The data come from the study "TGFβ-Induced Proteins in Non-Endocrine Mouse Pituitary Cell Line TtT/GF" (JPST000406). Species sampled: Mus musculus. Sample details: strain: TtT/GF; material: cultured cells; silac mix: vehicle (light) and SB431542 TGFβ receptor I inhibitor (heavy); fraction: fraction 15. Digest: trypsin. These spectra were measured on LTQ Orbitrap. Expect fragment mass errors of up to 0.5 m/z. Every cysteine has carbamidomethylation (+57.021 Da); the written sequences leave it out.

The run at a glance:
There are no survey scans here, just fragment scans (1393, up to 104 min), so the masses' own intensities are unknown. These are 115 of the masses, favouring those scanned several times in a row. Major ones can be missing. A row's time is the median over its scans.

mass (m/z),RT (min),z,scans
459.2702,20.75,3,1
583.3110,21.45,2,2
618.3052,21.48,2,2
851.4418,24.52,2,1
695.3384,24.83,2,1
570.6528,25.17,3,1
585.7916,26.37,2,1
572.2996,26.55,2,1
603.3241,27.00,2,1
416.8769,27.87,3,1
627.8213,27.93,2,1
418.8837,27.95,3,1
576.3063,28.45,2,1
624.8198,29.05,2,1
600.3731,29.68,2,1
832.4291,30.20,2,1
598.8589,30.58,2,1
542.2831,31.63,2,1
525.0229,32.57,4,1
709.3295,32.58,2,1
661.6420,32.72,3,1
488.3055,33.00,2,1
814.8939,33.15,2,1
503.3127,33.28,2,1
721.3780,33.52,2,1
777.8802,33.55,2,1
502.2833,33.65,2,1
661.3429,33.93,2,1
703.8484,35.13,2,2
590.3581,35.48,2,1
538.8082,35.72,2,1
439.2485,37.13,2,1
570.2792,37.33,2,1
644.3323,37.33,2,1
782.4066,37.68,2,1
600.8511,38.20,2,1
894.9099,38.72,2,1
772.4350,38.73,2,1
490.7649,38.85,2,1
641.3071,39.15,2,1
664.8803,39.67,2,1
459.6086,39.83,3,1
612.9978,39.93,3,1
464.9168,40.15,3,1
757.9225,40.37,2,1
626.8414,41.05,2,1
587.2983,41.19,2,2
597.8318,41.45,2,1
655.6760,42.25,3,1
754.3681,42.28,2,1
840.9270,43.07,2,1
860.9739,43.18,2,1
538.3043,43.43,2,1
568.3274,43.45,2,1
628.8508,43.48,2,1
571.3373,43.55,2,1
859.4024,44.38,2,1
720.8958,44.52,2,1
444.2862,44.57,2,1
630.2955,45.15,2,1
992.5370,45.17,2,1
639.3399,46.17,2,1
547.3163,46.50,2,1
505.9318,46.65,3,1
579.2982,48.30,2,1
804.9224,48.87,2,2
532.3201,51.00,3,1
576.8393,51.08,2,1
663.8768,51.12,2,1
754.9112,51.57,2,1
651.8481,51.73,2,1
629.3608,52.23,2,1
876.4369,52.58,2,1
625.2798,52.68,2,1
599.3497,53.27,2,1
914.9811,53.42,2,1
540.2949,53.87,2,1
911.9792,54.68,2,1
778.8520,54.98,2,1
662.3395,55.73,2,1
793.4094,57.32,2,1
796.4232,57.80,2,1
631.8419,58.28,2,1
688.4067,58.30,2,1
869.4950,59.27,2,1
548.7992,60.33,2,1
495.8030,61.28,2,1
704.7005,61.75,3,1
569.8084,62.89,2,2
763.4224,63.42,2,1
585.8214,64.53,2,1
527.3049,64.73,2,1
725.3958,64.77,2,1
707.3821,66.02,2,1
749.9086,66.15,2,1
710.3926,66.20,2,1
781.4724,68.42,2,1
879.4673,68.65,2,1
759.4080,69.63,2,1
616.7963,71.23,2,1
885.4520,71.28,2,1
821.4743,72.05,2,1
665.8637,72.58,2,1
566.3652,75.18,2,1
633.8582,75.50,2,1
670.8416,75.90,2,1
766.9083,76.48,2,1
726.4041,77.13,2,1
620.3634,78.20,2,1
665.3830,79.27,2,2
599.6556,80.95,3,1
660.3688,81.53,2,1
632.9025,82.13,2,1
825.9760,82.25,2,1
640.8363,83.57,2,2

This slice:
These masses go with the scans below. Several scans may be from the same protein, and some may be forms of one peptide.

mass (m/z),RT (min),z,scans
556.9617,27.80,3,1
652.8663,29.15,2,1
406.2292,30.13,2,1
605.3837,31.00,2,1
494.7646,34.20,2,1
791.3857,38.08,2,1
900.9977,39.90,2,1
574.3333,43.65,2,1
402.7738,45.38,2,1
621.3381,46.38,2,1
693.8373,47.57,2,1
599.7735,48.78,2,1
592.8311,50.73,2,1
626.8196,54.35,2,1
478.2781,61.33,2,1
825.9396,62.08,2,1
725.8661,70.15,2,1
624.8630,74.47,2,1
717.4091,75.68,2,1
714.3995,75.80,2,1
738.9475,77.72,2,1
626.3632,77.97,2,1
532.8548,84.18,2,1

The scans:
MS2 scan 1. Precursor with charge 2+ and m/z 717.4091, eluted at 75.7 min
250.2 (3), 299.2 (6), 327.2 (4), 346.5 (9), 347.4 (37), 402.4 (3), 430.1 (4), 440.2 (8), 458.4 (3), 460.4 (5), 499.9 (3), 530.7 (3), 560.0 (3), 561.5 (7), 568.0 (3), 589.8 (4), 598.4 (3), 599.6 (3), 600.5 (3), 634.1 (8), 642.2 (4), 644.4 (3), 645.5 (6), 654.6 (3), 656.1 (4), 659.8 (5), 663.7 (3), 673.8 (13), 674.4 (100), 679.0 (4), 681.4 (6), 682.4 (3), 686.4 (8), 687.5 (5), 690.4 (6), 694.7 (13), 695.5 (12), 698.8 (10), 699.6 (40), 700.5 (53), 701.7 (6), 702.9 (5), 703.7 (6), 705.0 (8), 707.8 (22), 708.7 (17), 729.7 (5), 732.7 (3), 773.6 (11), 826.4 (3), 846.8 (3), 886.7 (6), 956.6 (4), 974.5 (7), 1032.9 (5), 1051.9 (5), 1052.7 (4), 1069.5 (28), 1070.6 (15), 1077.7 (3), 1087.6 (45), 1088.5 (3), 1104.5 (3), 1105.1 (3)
Candidate: GNGTSMISLIIPPK[+6.0201] - 99%
Interpreted peaks:
- 250.2: y2
- 347.4: y3
- 460.4: y4
- 686.4: y6
- 773.6: y7
- 886.7: y8
- 974.5: b10
- 1069.5: b11-H2O
- 1070.6: b11-H2O M+1
- 1087.6: b11
- 1088.5: b11 M+1

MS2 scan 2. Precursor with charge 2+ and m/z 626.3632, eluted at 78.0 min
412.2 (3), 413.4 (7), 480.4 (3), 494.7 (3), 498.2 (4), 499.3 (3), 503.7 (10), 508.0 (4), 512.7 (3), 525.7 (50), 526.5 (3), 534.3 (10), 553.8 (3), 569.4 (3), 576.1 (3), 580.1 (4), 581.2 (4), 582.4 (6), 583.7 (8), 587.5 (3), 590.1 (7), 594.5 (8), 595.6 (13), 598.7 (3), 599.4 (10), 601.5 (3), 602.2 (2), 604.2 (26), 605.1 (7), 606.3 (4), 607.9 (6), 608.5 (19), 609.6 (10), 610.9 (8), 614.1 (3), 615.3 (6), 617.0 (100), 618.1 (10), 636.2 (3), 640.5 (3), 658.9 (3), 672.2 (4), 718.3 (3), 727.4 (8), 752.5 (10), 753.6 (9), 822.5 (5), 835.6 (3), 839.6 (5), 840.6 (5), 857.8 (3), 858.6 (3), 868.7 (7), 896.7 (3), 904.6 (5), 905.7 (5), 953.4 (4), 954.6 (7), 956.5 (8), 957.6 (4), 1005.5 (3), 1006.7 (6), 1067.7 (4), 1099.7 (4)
Candidate: AILNLQWPYK[+6.0201] - 99%
Interpreted peaks:
- 413.4: y3
- 525.7: b5
- 534.3: y8 2+
- 599.4: y4
- 617.0: precursor-H2O 2+
- 727.4: y5
- 839.6: b7
- 954.6: y7
- 1067.7: y8
- 1099.7: b9

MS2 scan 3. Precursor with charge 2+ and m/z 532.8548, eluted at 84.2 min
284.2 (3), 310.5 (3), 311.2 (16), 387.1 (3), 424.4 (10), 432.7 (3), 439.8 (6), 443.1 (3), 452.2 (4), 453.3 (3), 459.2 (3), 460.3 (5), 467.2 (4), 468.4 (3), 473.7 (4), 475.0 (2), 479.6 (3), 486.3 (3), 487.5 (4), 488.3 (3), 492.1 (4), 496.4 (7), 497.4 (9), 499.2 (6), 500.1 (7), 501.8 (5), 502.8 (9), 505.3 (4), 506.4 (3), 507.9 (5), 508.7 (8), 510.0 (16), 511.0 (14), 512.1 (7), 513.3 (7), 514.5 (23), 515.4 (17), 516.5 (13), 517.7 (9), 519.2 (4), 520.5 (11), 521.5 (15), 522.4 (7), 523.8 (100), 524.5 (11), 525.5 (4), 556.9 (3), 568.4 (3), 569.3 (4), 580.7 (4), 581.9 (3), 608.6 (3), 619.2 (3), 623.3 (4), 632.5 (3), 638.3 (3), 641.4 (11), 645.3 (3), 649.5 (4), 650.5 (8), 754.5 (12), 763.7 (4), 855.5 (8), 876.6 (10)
Candidate: STLLLLLTGK[+6.0201] - 99%
Interpreted peaks:
- 284.2: b3-H2O
- 311.2: y3
- 424.4: y4
- 523.8: precursor-H2O 2+
- 632.5: y6-H2O
- 641.4: b6
- 650.5: y6
- 754.5: b7
- 855.5: b8
- 876.6: y8

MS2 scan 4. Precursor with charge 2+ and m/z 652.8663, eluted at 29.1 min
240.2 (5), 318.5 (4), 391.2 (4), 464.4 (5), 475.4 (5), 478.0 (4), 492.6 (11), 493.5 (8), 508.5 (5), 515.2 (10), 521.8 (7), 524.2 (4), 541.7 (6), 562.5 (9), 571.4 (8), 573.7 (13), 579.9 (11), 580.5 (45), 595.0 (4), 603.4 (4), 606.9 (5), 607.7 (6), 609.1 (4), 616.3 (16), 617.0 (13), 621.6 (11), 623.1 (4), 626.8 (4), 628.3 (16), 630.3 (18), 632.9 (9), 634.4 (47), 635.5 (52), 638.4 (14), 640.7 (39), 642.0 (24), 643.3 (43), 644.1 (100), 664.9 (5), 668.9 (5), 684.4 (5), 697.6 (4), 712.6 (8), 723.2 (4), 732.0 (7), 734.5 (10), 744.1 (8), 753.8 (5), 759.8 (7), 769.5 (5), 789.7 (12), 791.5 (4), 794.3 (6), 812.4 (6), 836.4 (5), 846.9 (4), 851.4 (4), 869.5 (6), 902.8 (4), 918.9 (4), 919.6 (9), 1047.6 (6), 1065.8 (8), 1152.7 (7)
Candidate: GTVQGQLQGPVSK[+6.0201] - 99%
Interpreted peaks:
- 475.4: y5-H2O
- 571.4: b6
- 603.4: y6-H2O
- 621.6: y6
- 644.1: precursor-H2O 2+
- 684.4: b7
- 734.5: y7
- 812.4: b8
- 869.5: b9
- 919.6: y9
- 1065.8: b11
- 1152.7: b12

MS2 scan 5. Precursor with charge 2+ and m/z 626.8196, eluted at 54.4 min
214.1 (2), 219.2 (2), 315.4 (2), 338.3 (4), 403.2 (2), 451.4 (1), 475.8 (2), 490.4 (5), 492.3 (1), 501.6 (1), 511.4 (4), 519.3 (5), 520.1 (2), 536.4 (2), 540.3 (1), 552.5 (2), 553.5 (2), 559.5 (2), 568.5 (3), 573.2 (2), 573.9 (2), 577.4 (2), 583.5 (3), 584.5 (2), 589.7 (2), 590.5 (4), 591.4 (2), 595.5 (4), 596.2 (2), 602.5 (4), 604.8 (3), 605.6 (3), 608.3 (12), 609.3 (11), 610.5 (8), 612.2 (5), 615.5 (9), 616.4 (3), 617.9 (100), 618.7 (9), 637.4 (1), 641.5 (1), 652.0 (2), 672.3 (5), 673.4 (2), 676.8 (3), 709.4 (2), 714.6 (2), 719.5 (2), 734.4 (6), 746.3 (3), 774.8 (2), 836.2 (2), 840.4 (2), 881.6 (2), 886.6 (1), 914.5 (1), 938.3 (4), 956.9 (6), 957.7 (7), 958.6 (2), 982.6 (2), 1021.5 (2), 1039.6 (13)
Candidate: VNTGFLMSSYK[+6.0201] - 99%
Interpreted peaks:
- 403.2: y3
- 490.4: y4
- 519.3: b5
- 520.1: b5 M+1
- 617.9: precursor-H2O 2+
- 734.4: y6
- 746.3: b7-NH3
- 1039.6: y9

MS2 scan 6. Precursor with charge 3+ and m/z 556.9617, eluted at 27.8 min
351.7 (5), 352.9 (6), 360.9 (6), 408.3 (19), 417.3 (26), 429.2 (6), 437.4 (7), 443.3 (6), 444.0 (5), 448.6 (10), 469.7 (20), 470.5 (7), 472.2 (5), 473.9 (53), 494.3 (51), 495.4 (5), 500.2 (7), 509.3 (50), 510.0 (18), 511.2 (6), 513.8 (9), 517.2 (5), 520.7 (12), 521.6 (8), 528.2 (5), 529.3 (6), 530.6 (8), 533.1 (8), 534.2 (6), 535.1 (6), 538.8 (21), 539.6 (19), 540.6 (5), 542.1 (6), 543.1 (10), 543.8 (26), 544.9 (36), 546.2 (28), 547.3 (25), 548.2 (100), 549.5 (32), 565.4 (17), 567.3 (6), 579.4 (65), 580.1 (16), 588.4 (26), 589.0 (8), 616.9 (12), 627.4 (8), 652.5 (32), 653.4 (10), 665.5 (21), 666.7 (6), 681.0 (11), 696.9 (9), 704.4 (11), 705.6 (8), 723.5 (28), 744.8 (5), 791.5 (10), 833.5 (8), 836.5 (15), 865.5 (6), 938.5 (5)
Candidate: HALHCTILASAGQQR[+6.0201] - 99%
Interpreted peaks:
- 408.3: b7-H2O 2+
- 417.3: b7 2+
- 437.4: y3
- 473.9: b8 2+
- 494.3: y4
- 495.4: y4 M+1
- 509.3: b9 2+
- 543.8: b10-H2O 2+
- 565.4: y5
- 579.4: b11-H2O 2+
- 588.4: b11 2+
- 616.9: b12 2+
- 652.5: y6
- 653.4: y6 M+1
- 665.5: y12-H2O 2+
- 681.0: b13 2+
- 723.5: y7
- 833.5: b7
- 836.5: y8

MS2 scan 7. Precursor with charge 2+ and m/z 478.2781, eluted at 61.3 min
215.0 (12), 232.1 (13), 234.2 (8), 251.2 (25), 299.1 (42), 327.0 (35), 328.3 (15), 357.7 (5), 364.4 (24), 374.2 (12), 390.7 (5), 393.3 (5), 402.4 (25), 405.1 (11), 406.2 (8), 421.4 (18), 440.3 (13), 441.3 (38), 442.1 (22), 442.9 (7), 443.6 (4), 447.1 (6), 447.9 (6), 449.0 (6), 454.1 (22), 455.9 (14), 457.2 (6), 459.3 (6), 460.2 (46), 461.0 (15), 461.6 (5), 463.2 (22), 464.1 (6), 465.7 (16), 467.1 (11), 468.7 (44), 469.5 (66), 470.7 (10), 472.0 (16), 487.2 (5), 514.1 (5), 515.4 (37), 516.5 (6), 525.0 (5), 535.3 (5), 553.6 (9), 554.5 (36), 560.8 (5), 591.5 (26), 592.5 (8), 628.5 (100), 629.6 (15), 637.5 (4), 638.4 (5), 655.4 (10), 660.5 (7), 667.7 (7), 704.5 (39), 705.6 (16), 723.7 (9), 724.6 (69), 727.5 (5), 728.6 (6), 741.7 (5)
Candidate: ACGLIIFR[+6.0201] - 99%
Interpreted peaks:
- 232.1: b2
- 328.3: y2
- 402.4: b4
- 441.3: y3
- 442.9: y7 2+
- 469.5: precursor-H2O 2+
- 515.4: b5
- 516.5: b5 M+1
- 554.5: y4
- 628.5: b6
- 629.6: b6 M+1
- 667.7: y5
- 724.6: y6

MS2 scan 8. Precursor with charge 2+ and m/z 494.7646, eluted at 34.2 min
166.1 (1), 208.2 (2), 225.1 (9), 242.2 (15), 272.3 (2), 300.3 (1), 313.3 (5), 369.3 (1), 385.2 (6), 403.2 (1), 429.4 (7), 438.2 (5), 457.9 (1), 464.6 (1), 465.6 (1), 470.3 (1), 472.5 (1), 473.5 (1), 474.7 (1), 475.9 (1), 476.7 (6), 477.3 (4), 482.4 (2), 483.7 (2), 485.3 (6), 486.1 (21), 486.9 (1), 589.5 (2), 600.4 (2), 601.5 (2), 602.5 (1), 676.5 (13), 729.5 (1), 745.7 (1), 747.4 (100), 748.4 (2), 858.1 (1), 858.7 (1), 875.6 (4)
Candidate: IQASSMAFK[+6.0201] - 99%
Interpreted peaks:
- 225.1: b2-NH3
- 242.2: b2
- 313.3: b3
- 429.4: y8-H2O 2+
- 438.2: y8 2+
- 485.3: y4-NH3
- 486.1: precursor-H2O 2+
- 589.5: y5
- 676.5: y6
- 747.4: y7
- 748.4: y7 M+1
- 875.6: y8

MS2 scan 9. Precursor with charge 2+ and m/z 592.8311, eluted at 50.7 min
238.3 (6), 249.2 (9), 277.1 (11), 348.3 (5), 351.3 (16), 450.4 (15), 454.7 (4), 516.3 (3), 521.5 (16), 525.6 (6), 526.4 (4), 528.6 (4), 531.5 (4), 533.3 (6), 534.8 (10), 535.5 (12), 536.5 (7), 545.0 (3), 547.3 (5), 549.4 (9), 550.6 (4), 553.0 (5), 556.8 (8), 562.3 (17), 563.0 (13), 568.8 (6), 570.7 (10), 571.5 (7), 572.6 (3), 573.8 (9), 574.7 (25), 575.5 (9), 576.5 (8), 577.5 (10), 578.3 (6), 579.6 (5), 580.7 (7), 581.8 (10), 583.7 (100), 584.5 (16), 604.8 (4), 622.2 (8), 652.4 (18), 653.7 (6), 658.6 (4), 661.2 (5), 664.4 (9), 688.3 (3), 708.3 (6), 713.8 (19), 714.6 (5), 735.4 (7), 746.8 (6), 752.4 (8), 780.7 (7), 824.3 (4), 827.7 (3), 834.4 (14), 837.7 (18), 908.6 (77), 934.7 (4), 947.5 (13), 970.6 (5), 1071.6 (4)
Candidate: IYAGQMAVLGR[+6.0201] - 99%
Interpreted peaks:
- 238.3: y2
- 249.2: a2
- 277.1: b2
- 348.3: b3
- 351.3: y3
- 450.4: y4
- 516.3: b5-NH3
- 521.5: y5
- 533.3: b5
- 583.7: precursor-H2O 2+
- 652.4: y6
- 664.4: b6
- 735.4: b7
- 834.4: b8
- 837.7: y8
- 908.6: y9
- 947.5: b9
- 1071.6: y10

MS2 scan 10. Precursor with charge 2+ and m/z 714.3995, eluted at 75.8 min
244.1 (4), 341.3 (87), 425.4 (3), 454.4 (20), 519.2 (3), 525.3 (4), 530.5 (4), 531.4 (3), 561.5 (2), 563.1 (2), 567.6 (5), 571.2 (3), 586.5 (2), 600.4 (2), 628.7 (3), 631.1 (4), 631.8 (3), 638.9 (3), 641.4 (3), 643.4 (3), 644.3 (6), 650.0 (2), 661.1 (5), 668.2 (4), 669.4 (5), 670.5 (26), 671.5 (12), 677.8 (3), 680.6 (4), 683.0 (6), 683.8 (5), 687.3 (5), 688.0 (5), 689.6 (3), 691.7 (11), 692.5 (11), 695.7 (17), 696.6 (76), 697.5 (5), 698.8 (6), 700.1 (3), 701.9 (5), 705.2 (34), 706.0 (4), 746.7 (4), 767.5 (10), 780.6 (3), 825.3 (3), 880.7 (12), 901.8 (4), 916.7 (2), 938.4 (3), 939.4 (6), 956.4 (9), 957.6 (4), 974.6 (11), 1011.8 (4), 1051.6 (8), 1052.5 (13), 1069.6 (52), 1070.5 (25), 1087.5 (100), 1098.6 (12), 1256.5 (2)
Compared with scan 1, this peptide measures about 6.02 Da lighter. Recurring here: scan 1's b10 and b11. Moved by the same mass: scan 1's y2 to 244.1, y3 to 341.3, y4 to 454.4, y6 to 680.6, y7 to 767.5.
Candidate: GNGTSMISLIIPPK - 99%
Interpreted peaks:
- 244.1: y2
- 341.3: y3
- 454.4: y4
- 567.6: y5
- 600.4: y11 2+
- 643.4: b7-H2O
- 644.3: b7-NH3
- 680.6: y6
- 705.2: precursor-H2O 2+
- 767.5: y7
- 880.7: y8
- 956.4: b10-H2O
- 974.6: b10
- 1011.8: y9
- 1069.6: b11-H2O
- 1070.5: b11-H2O M+1
- 1087.5: b11
- 1098.6: y10

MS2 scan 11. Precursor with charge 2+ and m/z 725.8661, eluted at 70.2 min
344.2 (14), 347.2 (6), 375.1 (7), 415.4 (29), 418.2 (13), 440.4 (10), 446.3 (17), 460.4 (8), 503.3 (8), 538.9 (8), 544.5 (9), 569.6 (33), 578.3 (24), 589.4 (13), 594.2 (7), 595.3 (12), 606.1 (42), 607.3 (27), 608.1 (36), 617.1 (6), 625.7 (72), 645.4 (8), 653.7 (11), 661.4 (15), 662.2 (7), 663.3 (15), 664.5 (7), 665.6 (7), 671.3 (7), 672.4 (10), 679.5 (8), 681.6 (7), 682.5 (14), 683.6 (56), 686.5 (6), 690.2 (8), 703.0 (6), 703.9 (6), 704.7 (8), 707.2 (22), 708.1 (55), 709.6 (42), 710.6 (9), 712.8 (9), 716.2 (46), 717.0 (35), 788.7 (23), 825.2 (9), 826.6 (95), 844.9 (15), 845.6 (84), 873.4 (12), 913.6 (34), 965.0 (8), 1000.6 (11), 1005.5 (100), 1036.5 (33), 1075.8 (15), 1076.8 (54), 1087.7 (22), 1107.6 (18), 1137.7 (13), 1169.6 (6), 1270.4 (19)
Candidate: GGFLACGPLYAYR[+6.0201] - 99%
Interpreted peaks:
- 344.2: y2
- 347.2: a4
- 375.1: b4
- 415.4: y3
- 418.2: a5
- 446.3: b5
- 503.3: y8 2+
- 538.9: y9 2+
- 578.3: y4
- 595.3: y10 2+
- 606.1: b6
- 645.4: b7-H2O
- 663.3: b7
- 664.5: b7 M+1
- 788.7: y6
- 845.6: y7
- 873.4: b9
- 1005.5: y8
- 1036.5: b10
- 1076.8: y9
- 1107.6: b11

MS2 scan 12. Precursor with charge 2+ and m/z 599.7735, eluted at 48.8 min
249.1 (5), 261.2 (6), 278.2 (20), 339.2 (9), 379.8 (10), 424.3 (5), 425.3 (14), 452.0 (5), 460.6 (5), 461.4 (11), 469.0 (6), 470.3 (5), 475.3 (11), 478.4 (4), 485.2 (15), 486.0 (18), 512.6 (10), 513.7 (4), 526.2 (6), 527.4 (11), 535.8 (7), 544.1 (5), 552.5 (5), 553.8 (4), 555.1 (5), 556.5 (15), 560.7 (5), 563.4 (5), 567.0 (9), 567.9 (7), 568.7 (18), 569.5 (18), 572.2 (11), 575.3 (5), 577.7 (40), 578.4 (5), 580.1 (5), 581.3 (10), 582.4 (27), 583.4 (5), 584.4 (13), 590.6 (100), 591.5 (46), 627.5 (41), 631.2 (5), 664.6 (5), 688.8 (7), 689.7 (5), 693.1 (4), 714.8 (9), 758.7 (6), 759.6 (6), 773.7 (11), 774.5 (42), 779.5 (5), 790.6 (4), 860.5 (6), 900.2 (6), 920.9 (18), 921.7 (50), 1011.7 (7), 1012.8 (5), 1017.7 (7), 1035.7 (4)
Candidate: YNFFCQGTR[+6.0201] - 98%
Interpreted peaks:
- 261.2: b2-NH3
- 278.2: b2
- 339.2: y3
- 425.3: b3
- 461.4: y7 2+
- 572.2: b4
- 590.6: precursor-H2O 2+
- 627.5: y5
- 774.5: y6
- 860.5: b6
- 921.7: y7
- 1017.7: y8-H2O
- 1035.7: y8

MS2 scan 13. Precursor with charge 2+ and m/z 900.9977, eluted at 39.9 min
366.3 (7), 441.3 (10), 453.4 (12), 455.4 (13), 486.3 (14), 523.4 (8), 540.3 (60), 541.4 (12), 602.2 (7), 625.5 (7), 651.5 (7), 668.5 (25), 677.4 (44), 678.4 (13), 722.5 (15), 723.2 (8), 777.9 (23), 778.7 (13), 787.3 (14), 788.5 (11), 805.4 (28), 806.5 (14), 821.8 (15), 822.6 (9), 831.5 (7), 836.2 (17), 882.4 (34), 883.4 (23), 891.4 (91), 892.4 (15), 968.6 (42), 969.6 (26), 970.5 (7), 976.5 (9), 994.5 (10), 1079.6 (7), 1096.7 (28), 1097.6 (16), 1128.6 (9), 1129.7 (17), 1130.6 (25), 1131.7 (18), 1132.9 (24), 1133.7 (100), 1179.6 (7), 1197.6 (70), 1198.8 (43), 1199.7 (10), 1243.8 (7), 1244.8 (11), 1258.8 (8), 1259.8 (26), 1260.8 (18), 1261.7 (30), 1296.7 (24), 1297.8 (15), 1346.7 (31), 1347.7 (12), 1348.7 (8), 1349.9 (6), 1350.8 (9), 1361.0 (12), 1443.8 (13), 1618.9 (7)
Candidate: RASTPLPLASRGHQPGR - 35%
Interpreted peaks:
- 651.5: y6
- 723.2: b7
- 976.5: b10-H2O
- 994.5: b10
- 1133.7: b11-NH3
- 1179.6: a12

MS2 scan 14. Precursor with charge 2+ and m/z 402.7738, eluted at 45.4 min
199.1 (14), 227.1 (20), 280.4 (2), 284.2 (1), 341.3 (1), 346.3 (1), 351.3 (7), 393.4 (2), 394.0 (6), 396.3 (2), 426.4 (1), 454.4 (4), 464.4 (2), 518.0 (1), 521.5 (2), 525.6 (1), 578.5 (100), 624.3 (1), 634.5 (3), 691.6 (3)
Candidate: LLGGLAVR[+6.0201] - 99%
Interpreted peaks:
- 199.1: a2
- 227.1: b2
- 341.3: b4
- 351.3: y3
- 394.0: precursor-H2O 2+
- 454.4: b5
- 464.4: y4
- 521.5: y5
- 578.5: y6
- 691.6: y7

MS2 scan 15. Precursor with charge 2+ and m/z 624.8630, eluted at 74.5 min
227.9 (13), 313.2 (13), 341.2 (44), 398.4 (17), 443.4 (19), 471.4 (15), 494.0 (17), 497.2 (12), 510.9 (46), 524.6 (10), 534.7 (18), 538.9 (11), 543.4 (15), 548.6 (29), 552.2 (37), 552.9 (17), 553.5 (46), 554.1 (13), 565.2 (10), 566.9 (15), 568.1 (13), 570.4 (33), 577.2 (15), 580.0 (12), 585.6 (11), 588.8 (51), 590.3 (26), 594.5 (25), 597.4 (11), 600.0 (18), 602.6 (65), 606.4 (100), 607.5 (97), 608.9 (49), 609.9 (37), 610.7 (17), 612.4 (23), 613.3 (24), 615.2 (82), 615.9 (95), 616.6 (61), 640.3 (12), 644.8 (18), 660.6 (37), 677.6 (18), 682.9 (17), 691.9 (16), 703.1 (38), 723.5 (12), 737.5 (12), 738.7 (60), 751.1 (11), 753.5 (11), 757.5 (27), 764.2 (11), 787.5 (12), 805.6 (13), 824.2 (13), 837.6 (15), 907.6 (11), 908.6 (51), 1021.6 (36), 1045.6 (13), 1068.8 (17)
Candidate: NLLGLGQQMLR[+6.0201] - 99%
Interpreted peaks:
- 313.2: a3
- 341.2: b3
- 398.4: b4
- 553.5: y4
- 615.9: precursor-H2O 2+
- 738.7: y6
- 908.6: y8
- 1021.6: y9
- 1068.8: b10

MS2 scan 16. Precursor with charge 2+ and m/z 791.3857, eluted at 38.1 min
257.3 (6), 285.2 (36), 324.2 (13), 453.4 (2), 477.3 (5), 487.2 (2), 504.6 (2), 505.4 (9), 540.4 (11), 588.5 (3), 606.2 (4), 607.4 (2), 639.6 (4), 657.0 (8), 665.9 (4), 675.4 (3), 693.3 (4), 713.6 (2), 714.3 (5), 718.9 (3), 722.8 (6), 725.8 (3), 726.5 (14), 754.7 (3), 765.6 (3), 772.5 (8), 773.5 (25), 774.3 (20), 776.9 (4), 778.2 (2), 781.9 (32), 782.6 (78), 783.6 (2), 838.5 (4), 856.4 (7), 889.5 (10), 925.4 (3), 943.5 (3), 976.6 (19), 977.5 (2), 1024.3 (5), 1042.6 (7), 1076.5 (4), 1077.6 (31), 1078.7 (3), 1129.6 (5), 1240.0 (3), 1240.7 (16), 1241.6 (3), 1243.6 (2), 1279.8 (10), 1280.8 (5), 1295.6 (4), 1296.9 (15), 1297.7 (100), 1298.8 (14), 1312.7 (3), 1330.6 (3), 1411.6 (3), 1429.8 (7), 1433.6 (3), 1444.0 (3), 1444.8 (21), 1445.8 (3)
Candidate: HFGYTSYSVSNSVK[+6.0201] - 99%
Interpreted peaks:
- 257.3: a2
- 285.2: b2
- 324.2: b3-H2O
- 453.4: y4
- 477.3: a4
- 505.4: b4
- 540.4: y5
- 606.2: b5
- 675.4: b6-H2O
- 693.3: b6
- 726.5: y7
- 782.6: precursor-H2O 2+
- 838.5: b7-H2O
- 856.4: b7
- 889.5: y8
- 925.4: b8-H2O
- 943.5: b8
- 976.6: y9
- 977.5: y9 M+1
- 1042.6: b9
- 1077.6: y10
- 1078.7: y10 M+1
- 1129.6: b10
- 1240.7: y11
- 1241.6: y11 M+1
- 1243.6: b11
- 1279.8: y12-H2O
- 1297.7: y12
- 1298.8: y12 M+1
- 1312.7: b12-H2O
- 1330.6: b12
- 1429.8: b13
- 1444.8: y13
- 1445.8: y13 M+1

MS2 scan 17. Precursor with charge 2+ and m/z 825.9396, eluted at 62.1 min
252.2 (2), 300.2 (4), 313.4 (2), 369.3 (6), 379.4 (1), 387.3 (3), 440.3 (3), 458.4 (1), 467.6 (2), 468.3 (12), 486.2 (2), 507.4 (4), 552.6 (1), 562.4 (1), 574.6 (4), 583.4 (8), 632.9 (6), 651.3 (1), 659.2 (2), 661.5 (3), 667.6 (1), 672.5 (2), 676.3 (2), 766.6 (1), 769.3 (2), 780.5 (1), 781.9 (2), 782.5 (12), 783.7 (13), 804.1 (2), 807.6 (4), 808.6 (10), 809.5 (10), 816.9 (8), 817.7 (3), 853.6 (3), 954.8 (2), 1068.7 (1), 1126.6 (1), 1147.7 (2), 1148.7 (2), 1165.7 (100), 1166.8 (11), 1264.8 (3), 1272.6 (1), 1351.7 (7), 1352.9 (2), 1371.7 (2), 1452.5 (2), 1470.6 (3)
Candidate: IWSVPNTSCVQVVR[+6.0201] - 99%
Interpreted peaks:
- 300.2: b2
- 369.3: b3-H2O
- 387.3: b3
- 468.3: b4-H2O
- 507.4: y4
- 574.6: y10-H2O 2+
- 583.4: b5
- 632.9: y11 2+
- 676.3: y12 2+
- 780.5: b7-H2O
- 816.9: precursor-H2O 2+
- 853.6: y7
- 1126.6: b10-H2O
- 1165.7: y10
- 1166.8: y10 M+1
- 1264.8: y11
- 1272.6: b11
- 1351.7: y12

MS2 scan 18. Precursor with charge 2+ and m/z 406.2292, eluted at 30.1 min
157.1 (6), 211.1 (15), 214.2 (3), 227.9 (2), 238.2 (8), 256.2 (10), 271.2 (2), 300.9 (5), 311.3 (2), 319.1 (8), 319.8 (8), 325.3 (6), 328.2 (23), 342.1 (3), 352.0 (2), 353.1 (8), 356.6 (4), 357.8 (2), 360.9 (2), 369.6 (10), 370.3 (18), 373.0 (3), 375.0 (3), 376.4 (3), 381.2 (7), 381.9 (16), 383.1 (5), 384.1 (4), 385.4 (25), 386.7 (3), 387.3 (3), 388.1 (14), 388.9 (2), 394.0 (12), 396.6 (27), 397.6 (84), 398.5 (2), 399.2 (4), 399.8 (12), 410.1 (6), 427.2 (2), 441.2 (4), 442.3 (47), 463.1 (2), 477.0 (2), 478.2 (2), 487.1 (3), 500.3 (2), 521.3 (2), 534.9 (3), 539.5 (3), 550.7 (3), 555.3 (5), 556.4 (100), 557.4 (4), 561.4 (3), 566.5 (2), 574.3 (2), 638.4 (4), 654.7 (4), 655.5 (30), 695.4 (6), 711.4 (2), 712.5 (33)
Candidate: VGVNGFGR[+6.0201] - 99%
Interpreted peaks:
- 238.2: y2 or b3-H2O
- 256.2: b3
- 328.2: y6 2+
- 370.3: b4
- 385.4: y3
- 397.6: precursor-H2O 2+
- 442.3: y4
- 556.4: y5
- 638.4: y6-NH3
- 655.5: y6
- 712.5: y7

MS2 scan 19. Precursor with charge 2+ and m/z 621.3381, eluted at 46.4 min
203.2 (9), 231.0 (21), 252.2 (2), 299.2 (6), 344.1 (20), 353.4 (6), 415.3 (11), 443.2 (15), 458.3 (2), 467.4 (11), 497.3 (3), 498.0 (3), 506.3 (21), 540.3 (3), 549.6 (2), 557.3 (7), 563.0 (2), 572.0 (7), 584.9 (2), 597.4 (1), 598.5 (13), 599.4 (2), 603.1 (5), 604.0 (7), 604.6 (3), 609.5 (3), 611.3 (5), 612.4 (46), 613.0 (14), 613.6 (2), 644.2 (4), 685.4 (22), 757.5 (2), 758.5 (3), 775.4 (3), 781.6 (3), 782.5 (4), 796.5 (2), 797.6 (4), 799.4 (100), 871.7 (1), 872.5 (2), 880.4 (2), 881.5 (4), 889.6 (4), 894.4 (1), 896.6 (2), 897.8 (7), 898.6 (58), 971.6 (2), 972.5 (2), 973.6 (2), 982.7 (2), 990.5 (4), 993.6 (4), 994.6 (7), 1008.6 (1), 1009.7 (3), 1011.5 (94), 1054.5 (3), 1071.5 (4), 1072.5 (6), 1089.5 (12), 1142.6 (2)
Candidate: VMLVNSMNTVK[+6.0201] - 99%
Interpreted peaks:
- 203.2: a2
- 231.0: b2
- 252.2: y2
- 344.1: b3
- 353.4: y3
- 415.3: a4
- 443.2: b4
- 467.4: y4
- 506.3: y9 2+
- 540.3: b5-NH3
- 557.3: b5
- 572.0: y10 2+
- 598.5: y5
- 599.4: y5 M+1
- 612.4: precursor-H2O 2+
- 644.2: b6
- 685.4: y6
- 757.5: b7-H2O
- 758.5: b7-NH3
- 775.4: b7
- 799.4: y7
- 872.5: b8-NH3
- 880.4: y8-H2O
- 881.5: y8-NH3
- 889.6: b8
- 898.6: y8
- 990.5: b9
- 993.6: y9-H2O
- 994.6: y9-NH3
- 1011.5: y9
- 1071.5: b10-H2O
- 1072.5: b10-NH3
- 1089.5: b10

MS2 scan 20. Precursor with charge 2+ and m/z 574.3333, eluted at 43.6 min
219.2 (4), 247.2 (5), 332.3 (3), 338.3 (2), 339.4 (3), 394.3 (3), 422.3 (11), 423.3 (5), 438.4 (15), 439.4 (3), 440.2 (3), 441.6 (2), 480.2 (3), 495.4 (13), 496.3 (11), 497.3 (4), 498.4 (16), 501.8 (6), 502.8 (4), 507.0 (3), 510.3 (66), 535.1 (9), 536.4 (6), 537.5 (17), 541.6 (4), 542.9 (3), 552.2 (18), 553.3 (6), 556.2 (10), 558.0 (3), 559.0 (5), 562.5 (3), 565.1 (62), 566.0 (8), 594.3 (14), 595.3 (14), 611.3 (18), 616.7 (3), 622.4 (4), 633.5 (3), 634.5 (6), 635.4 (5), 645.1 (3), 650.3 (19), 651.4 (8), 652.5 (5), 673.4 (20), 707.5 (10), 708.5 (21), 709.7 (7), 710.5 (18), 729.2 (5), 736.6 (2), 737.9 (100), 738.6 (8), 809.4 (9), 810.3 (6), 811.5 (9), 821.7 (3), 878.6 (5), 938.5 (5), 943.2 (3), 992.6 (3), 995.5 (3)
Candidate: GAPLVVICQGK[+6.0201] - 99%
Interpreted peaks:
- 338.3: y3
- 339.4: b4
- 438.4: b5
- 439.4: b5 M+1
- 480.2: y4-H2O
- 498.4: y4
- 510.3: y9 2+
- 537.5: b6
- 565.1: precursor-H2O 2+
- 594.3: y5-NH3
- 611.3: y5
- 650.3: b7
- 651.4: b7 M+1
- 710.5: y6
- 809.4: y7
- 938.5: b9
- 995.5: b10

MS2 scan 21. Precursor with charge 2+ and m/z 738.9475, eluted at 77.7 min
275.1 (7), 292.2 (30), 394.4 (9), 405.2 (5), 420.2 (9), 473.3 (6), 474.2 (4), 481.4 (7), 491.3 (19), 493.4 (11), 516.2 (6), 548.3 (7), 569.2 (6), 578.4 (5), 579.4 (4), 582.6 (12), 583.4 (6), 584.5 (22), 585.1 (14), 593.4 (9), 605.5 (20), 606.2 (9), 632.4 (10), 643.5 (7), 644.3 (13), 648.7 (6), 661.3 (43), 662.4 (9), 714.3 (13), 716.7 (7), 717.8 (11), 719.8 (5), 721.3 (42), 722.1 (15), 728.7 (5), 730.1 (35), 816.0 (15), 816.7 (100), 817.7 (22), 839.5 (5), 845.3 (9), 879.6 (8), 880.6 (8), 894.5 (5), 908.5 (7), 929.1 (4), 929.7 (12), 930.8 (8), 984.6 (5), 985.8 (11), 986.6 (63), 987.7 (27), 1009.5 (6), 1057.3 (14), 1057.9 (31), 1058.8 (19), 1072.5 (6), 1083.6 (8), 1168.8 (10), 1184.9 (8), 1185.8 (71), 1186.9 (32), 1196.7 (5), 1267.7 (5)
Candidate: YQQAGLPLIVLAGK[+6.0201] - 99%
Interpreted peaks:
- 275.1: b2-NH3
- 292.2: b2
- 394.4: y4
- 420.2: b3
- 473.3: b4-H2O
- 491.3: b4
- 493.4: y5
- 548.3: b5
- 593.4: y12 2+
- 643.5: b6-H2O
- 644.3: b6-NH3
- 661.3: b6
- 662.4: b6 M+1
- 730.1: precursor-H2O 2+
- 816.7: y8
- 817.7: y8 M+1
- 929.7: y9
- 930.8: y9 M+1
- 984.6: b9
- 986.6: y10
- 987.7: y10 M+1
- 1057.9: y11
- 1058.8: y11 M+1
- 1083.6: b10
- 1168.8: y12-NH3 or a11
- 1185.8: y12
- 1186.9: y12 M+1
- 1196.7: b11
- 1267.7: b12

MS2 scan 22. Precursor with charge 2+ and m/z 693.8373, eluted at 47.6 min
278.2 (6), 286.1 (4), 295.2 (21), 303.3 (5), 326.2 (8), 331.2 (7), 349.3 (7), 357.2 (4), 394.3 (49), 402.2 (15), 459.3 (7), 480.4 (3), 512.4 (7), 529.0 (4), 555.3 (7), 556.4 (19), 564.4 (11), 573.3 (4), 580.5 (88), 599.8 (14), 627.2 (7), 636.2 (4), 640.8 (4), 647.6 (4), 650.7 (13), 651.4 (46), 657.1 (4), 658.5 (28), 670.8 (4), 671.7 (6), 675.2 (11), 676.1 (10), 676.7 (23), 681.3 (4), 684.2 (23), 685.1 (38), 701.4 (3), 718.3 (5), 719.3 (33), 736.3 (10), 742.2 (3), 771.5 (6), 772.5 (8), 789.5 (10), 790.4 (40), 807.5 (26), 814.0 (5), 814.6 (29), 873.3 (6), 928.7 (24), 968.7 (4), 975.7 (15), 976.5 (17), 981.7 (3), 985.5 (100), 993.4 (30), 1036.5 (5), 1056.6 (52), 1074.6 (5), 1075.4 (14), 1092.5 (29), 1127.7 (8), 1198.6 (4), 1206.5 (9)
Candidate: GMAAAGNYAWVNR[+6.0201] - 99%
Interpreted peaks:
- 278.2: y2-NH3
- 295.2: y2
- 303.3: a4
- 331.2: b4
- 394.3: y3
- 402.2: b5
- 459.3: b6
- 529.0: y9 2+
- 555.3: b7-H2O
- 564.4: y10 2+
- 573.3: b7
- 580.5: y4
- 599.8: y11 2+
- 651.4: y5
- 685.1: precursor-H2O 2+
- 718.3: b8-H2O
- 719.3: b8-NH3
- 736.3: b8
- 807.5: b9
- 814.6: y6
- 928.7: y7
- 976.5: b10-NH3
- 985.5: y8
- 993.4: b10
- 1056.6: y9
- 1074.6: b11-H2O
- 1092.5: b11
- 1127.7: y10
- 1198.6: y11
- 1206.5: b12

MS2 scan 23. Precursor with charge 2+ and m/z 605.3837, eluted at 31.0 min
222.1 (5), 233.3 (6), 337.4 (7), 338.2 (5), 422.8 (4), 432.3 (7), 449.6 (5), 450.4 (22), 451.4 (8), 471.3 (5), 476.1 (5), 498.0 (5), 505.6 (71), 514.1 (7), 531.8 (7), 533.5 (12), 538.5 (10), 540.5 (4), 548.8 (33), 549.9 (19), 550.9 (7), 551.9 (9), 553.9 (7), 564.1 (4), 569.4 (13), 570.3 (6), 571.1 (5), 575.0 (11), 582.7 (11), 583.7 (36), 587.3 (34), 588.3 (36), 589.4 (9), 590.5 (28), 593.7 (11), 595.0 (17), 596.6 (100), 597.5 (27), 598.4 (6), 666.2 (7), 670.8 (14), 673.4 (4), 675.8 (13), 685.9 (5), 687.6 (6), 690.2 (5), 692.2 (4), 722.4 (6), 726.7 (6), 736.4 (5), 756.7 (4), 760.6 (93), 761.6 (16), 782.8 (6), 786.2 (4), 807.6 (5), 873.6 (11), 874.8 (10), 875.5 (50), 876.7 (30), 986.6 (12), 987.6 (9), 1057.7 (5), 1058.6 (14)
Candidate: LSK[+6.0201]DPNIVIAK[+6.0201] - 99%
Interpreted peaks:
- 337.4: y3
- 432.3: b4-H2O
- 450.4: b4
- 451.4: b4 M+1
- 505.6: y9 2+
- 548.8: y10 2+
- 596.6: precursor-H2O 2+
- 760.6: y7
- 761.6: y7 M+1
- 873.6: b8
- 875.5: y8
- 876.7: y8 M+1
- 986.6: b9
- 987.6: b9 M+1
- 1057.7: b10

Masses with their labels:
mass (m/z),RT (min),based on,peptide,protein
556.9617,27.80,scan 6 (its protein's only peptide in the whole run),HALHCTILASAGQQR[+6.0201],Cops4 (rests on one peptide)
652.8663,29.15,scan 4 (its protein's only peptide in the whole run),GTVQGQLQGPVSK[+6.0201],Acyp1 (rests on one peptide)
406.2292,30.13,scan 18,VGVNGFGR[+6.0201],Gapdh
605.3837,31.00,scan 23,LSK[+6.0201]DPNIVIAK[+6.0201],Pdia3
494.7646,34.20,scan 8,IQASSMAFK[+6.0201],Tagln2
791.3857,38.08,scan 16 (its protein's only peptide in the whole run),HFGYTSYSVSNSVK[+6.0201],Ctsb (rests on one peptide)
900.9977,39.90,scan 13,RASTPLPLASRGHQPGR (only a guess),-
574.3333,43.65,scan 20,GAPLVVICQGK[+6.0201],Dpysl3
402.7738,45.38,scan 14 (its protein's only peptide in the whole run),LLGGLAVR[+6.0201],Rps3 (rests on one peptide)
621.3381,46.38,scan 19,VMLVNSMNTVK[+6.0201],Vcl
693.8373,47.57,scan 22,GMAAAGNYAWVNR[+6.0201],Rtcb
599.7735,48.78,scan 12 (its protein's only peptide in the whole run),YNFFCQGTR[+6.0201],Elovl5 (rests on one peptide)
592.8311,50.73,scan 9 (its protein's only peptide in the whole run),IYAGQMAVLGR[+6.0201],Coq7 (rests on one peptide)
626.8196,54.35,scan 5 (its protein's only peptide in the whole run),VNTGFLMSSYK[+6.0201],Arpin (rests on one peptide)
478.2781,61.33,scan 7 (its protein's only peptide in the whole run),ACGLIIFR[+6.0201],Nudt2 (rests on one peptide)
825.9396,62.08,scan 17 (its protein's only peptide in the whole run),IWSVPNTSCVQVVR[+6.0201],Prpf19 (rests on one peptide)
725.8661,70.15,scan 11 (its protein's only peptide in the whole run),GGFLACGPLYAYR[+6.0201],Itga1 (rests on one peptide)
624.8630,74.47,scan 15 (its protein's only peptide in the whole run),NLLGLGQQMLR[+6.0201],Slc7a1 (rests on one peptide)
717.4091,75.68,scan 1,GNGTSMISLIIPPK[+6.0201],Etf1
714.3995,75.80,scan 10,GNGTSMISLIIPPK,Etf1
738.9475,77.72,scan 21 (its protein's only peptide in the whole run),YQQAGLPLIVLAGK[+6.0201],Aco1 (rests on one peptide)
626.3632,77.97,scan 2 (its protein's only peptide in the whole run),AILNLQWPYK[+6.0201],Itgav (rests on one peptide)
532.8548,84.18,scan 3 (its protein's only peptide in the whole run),STLLLLLTGK[+6.0201],Abcf1 (rests on one peptide)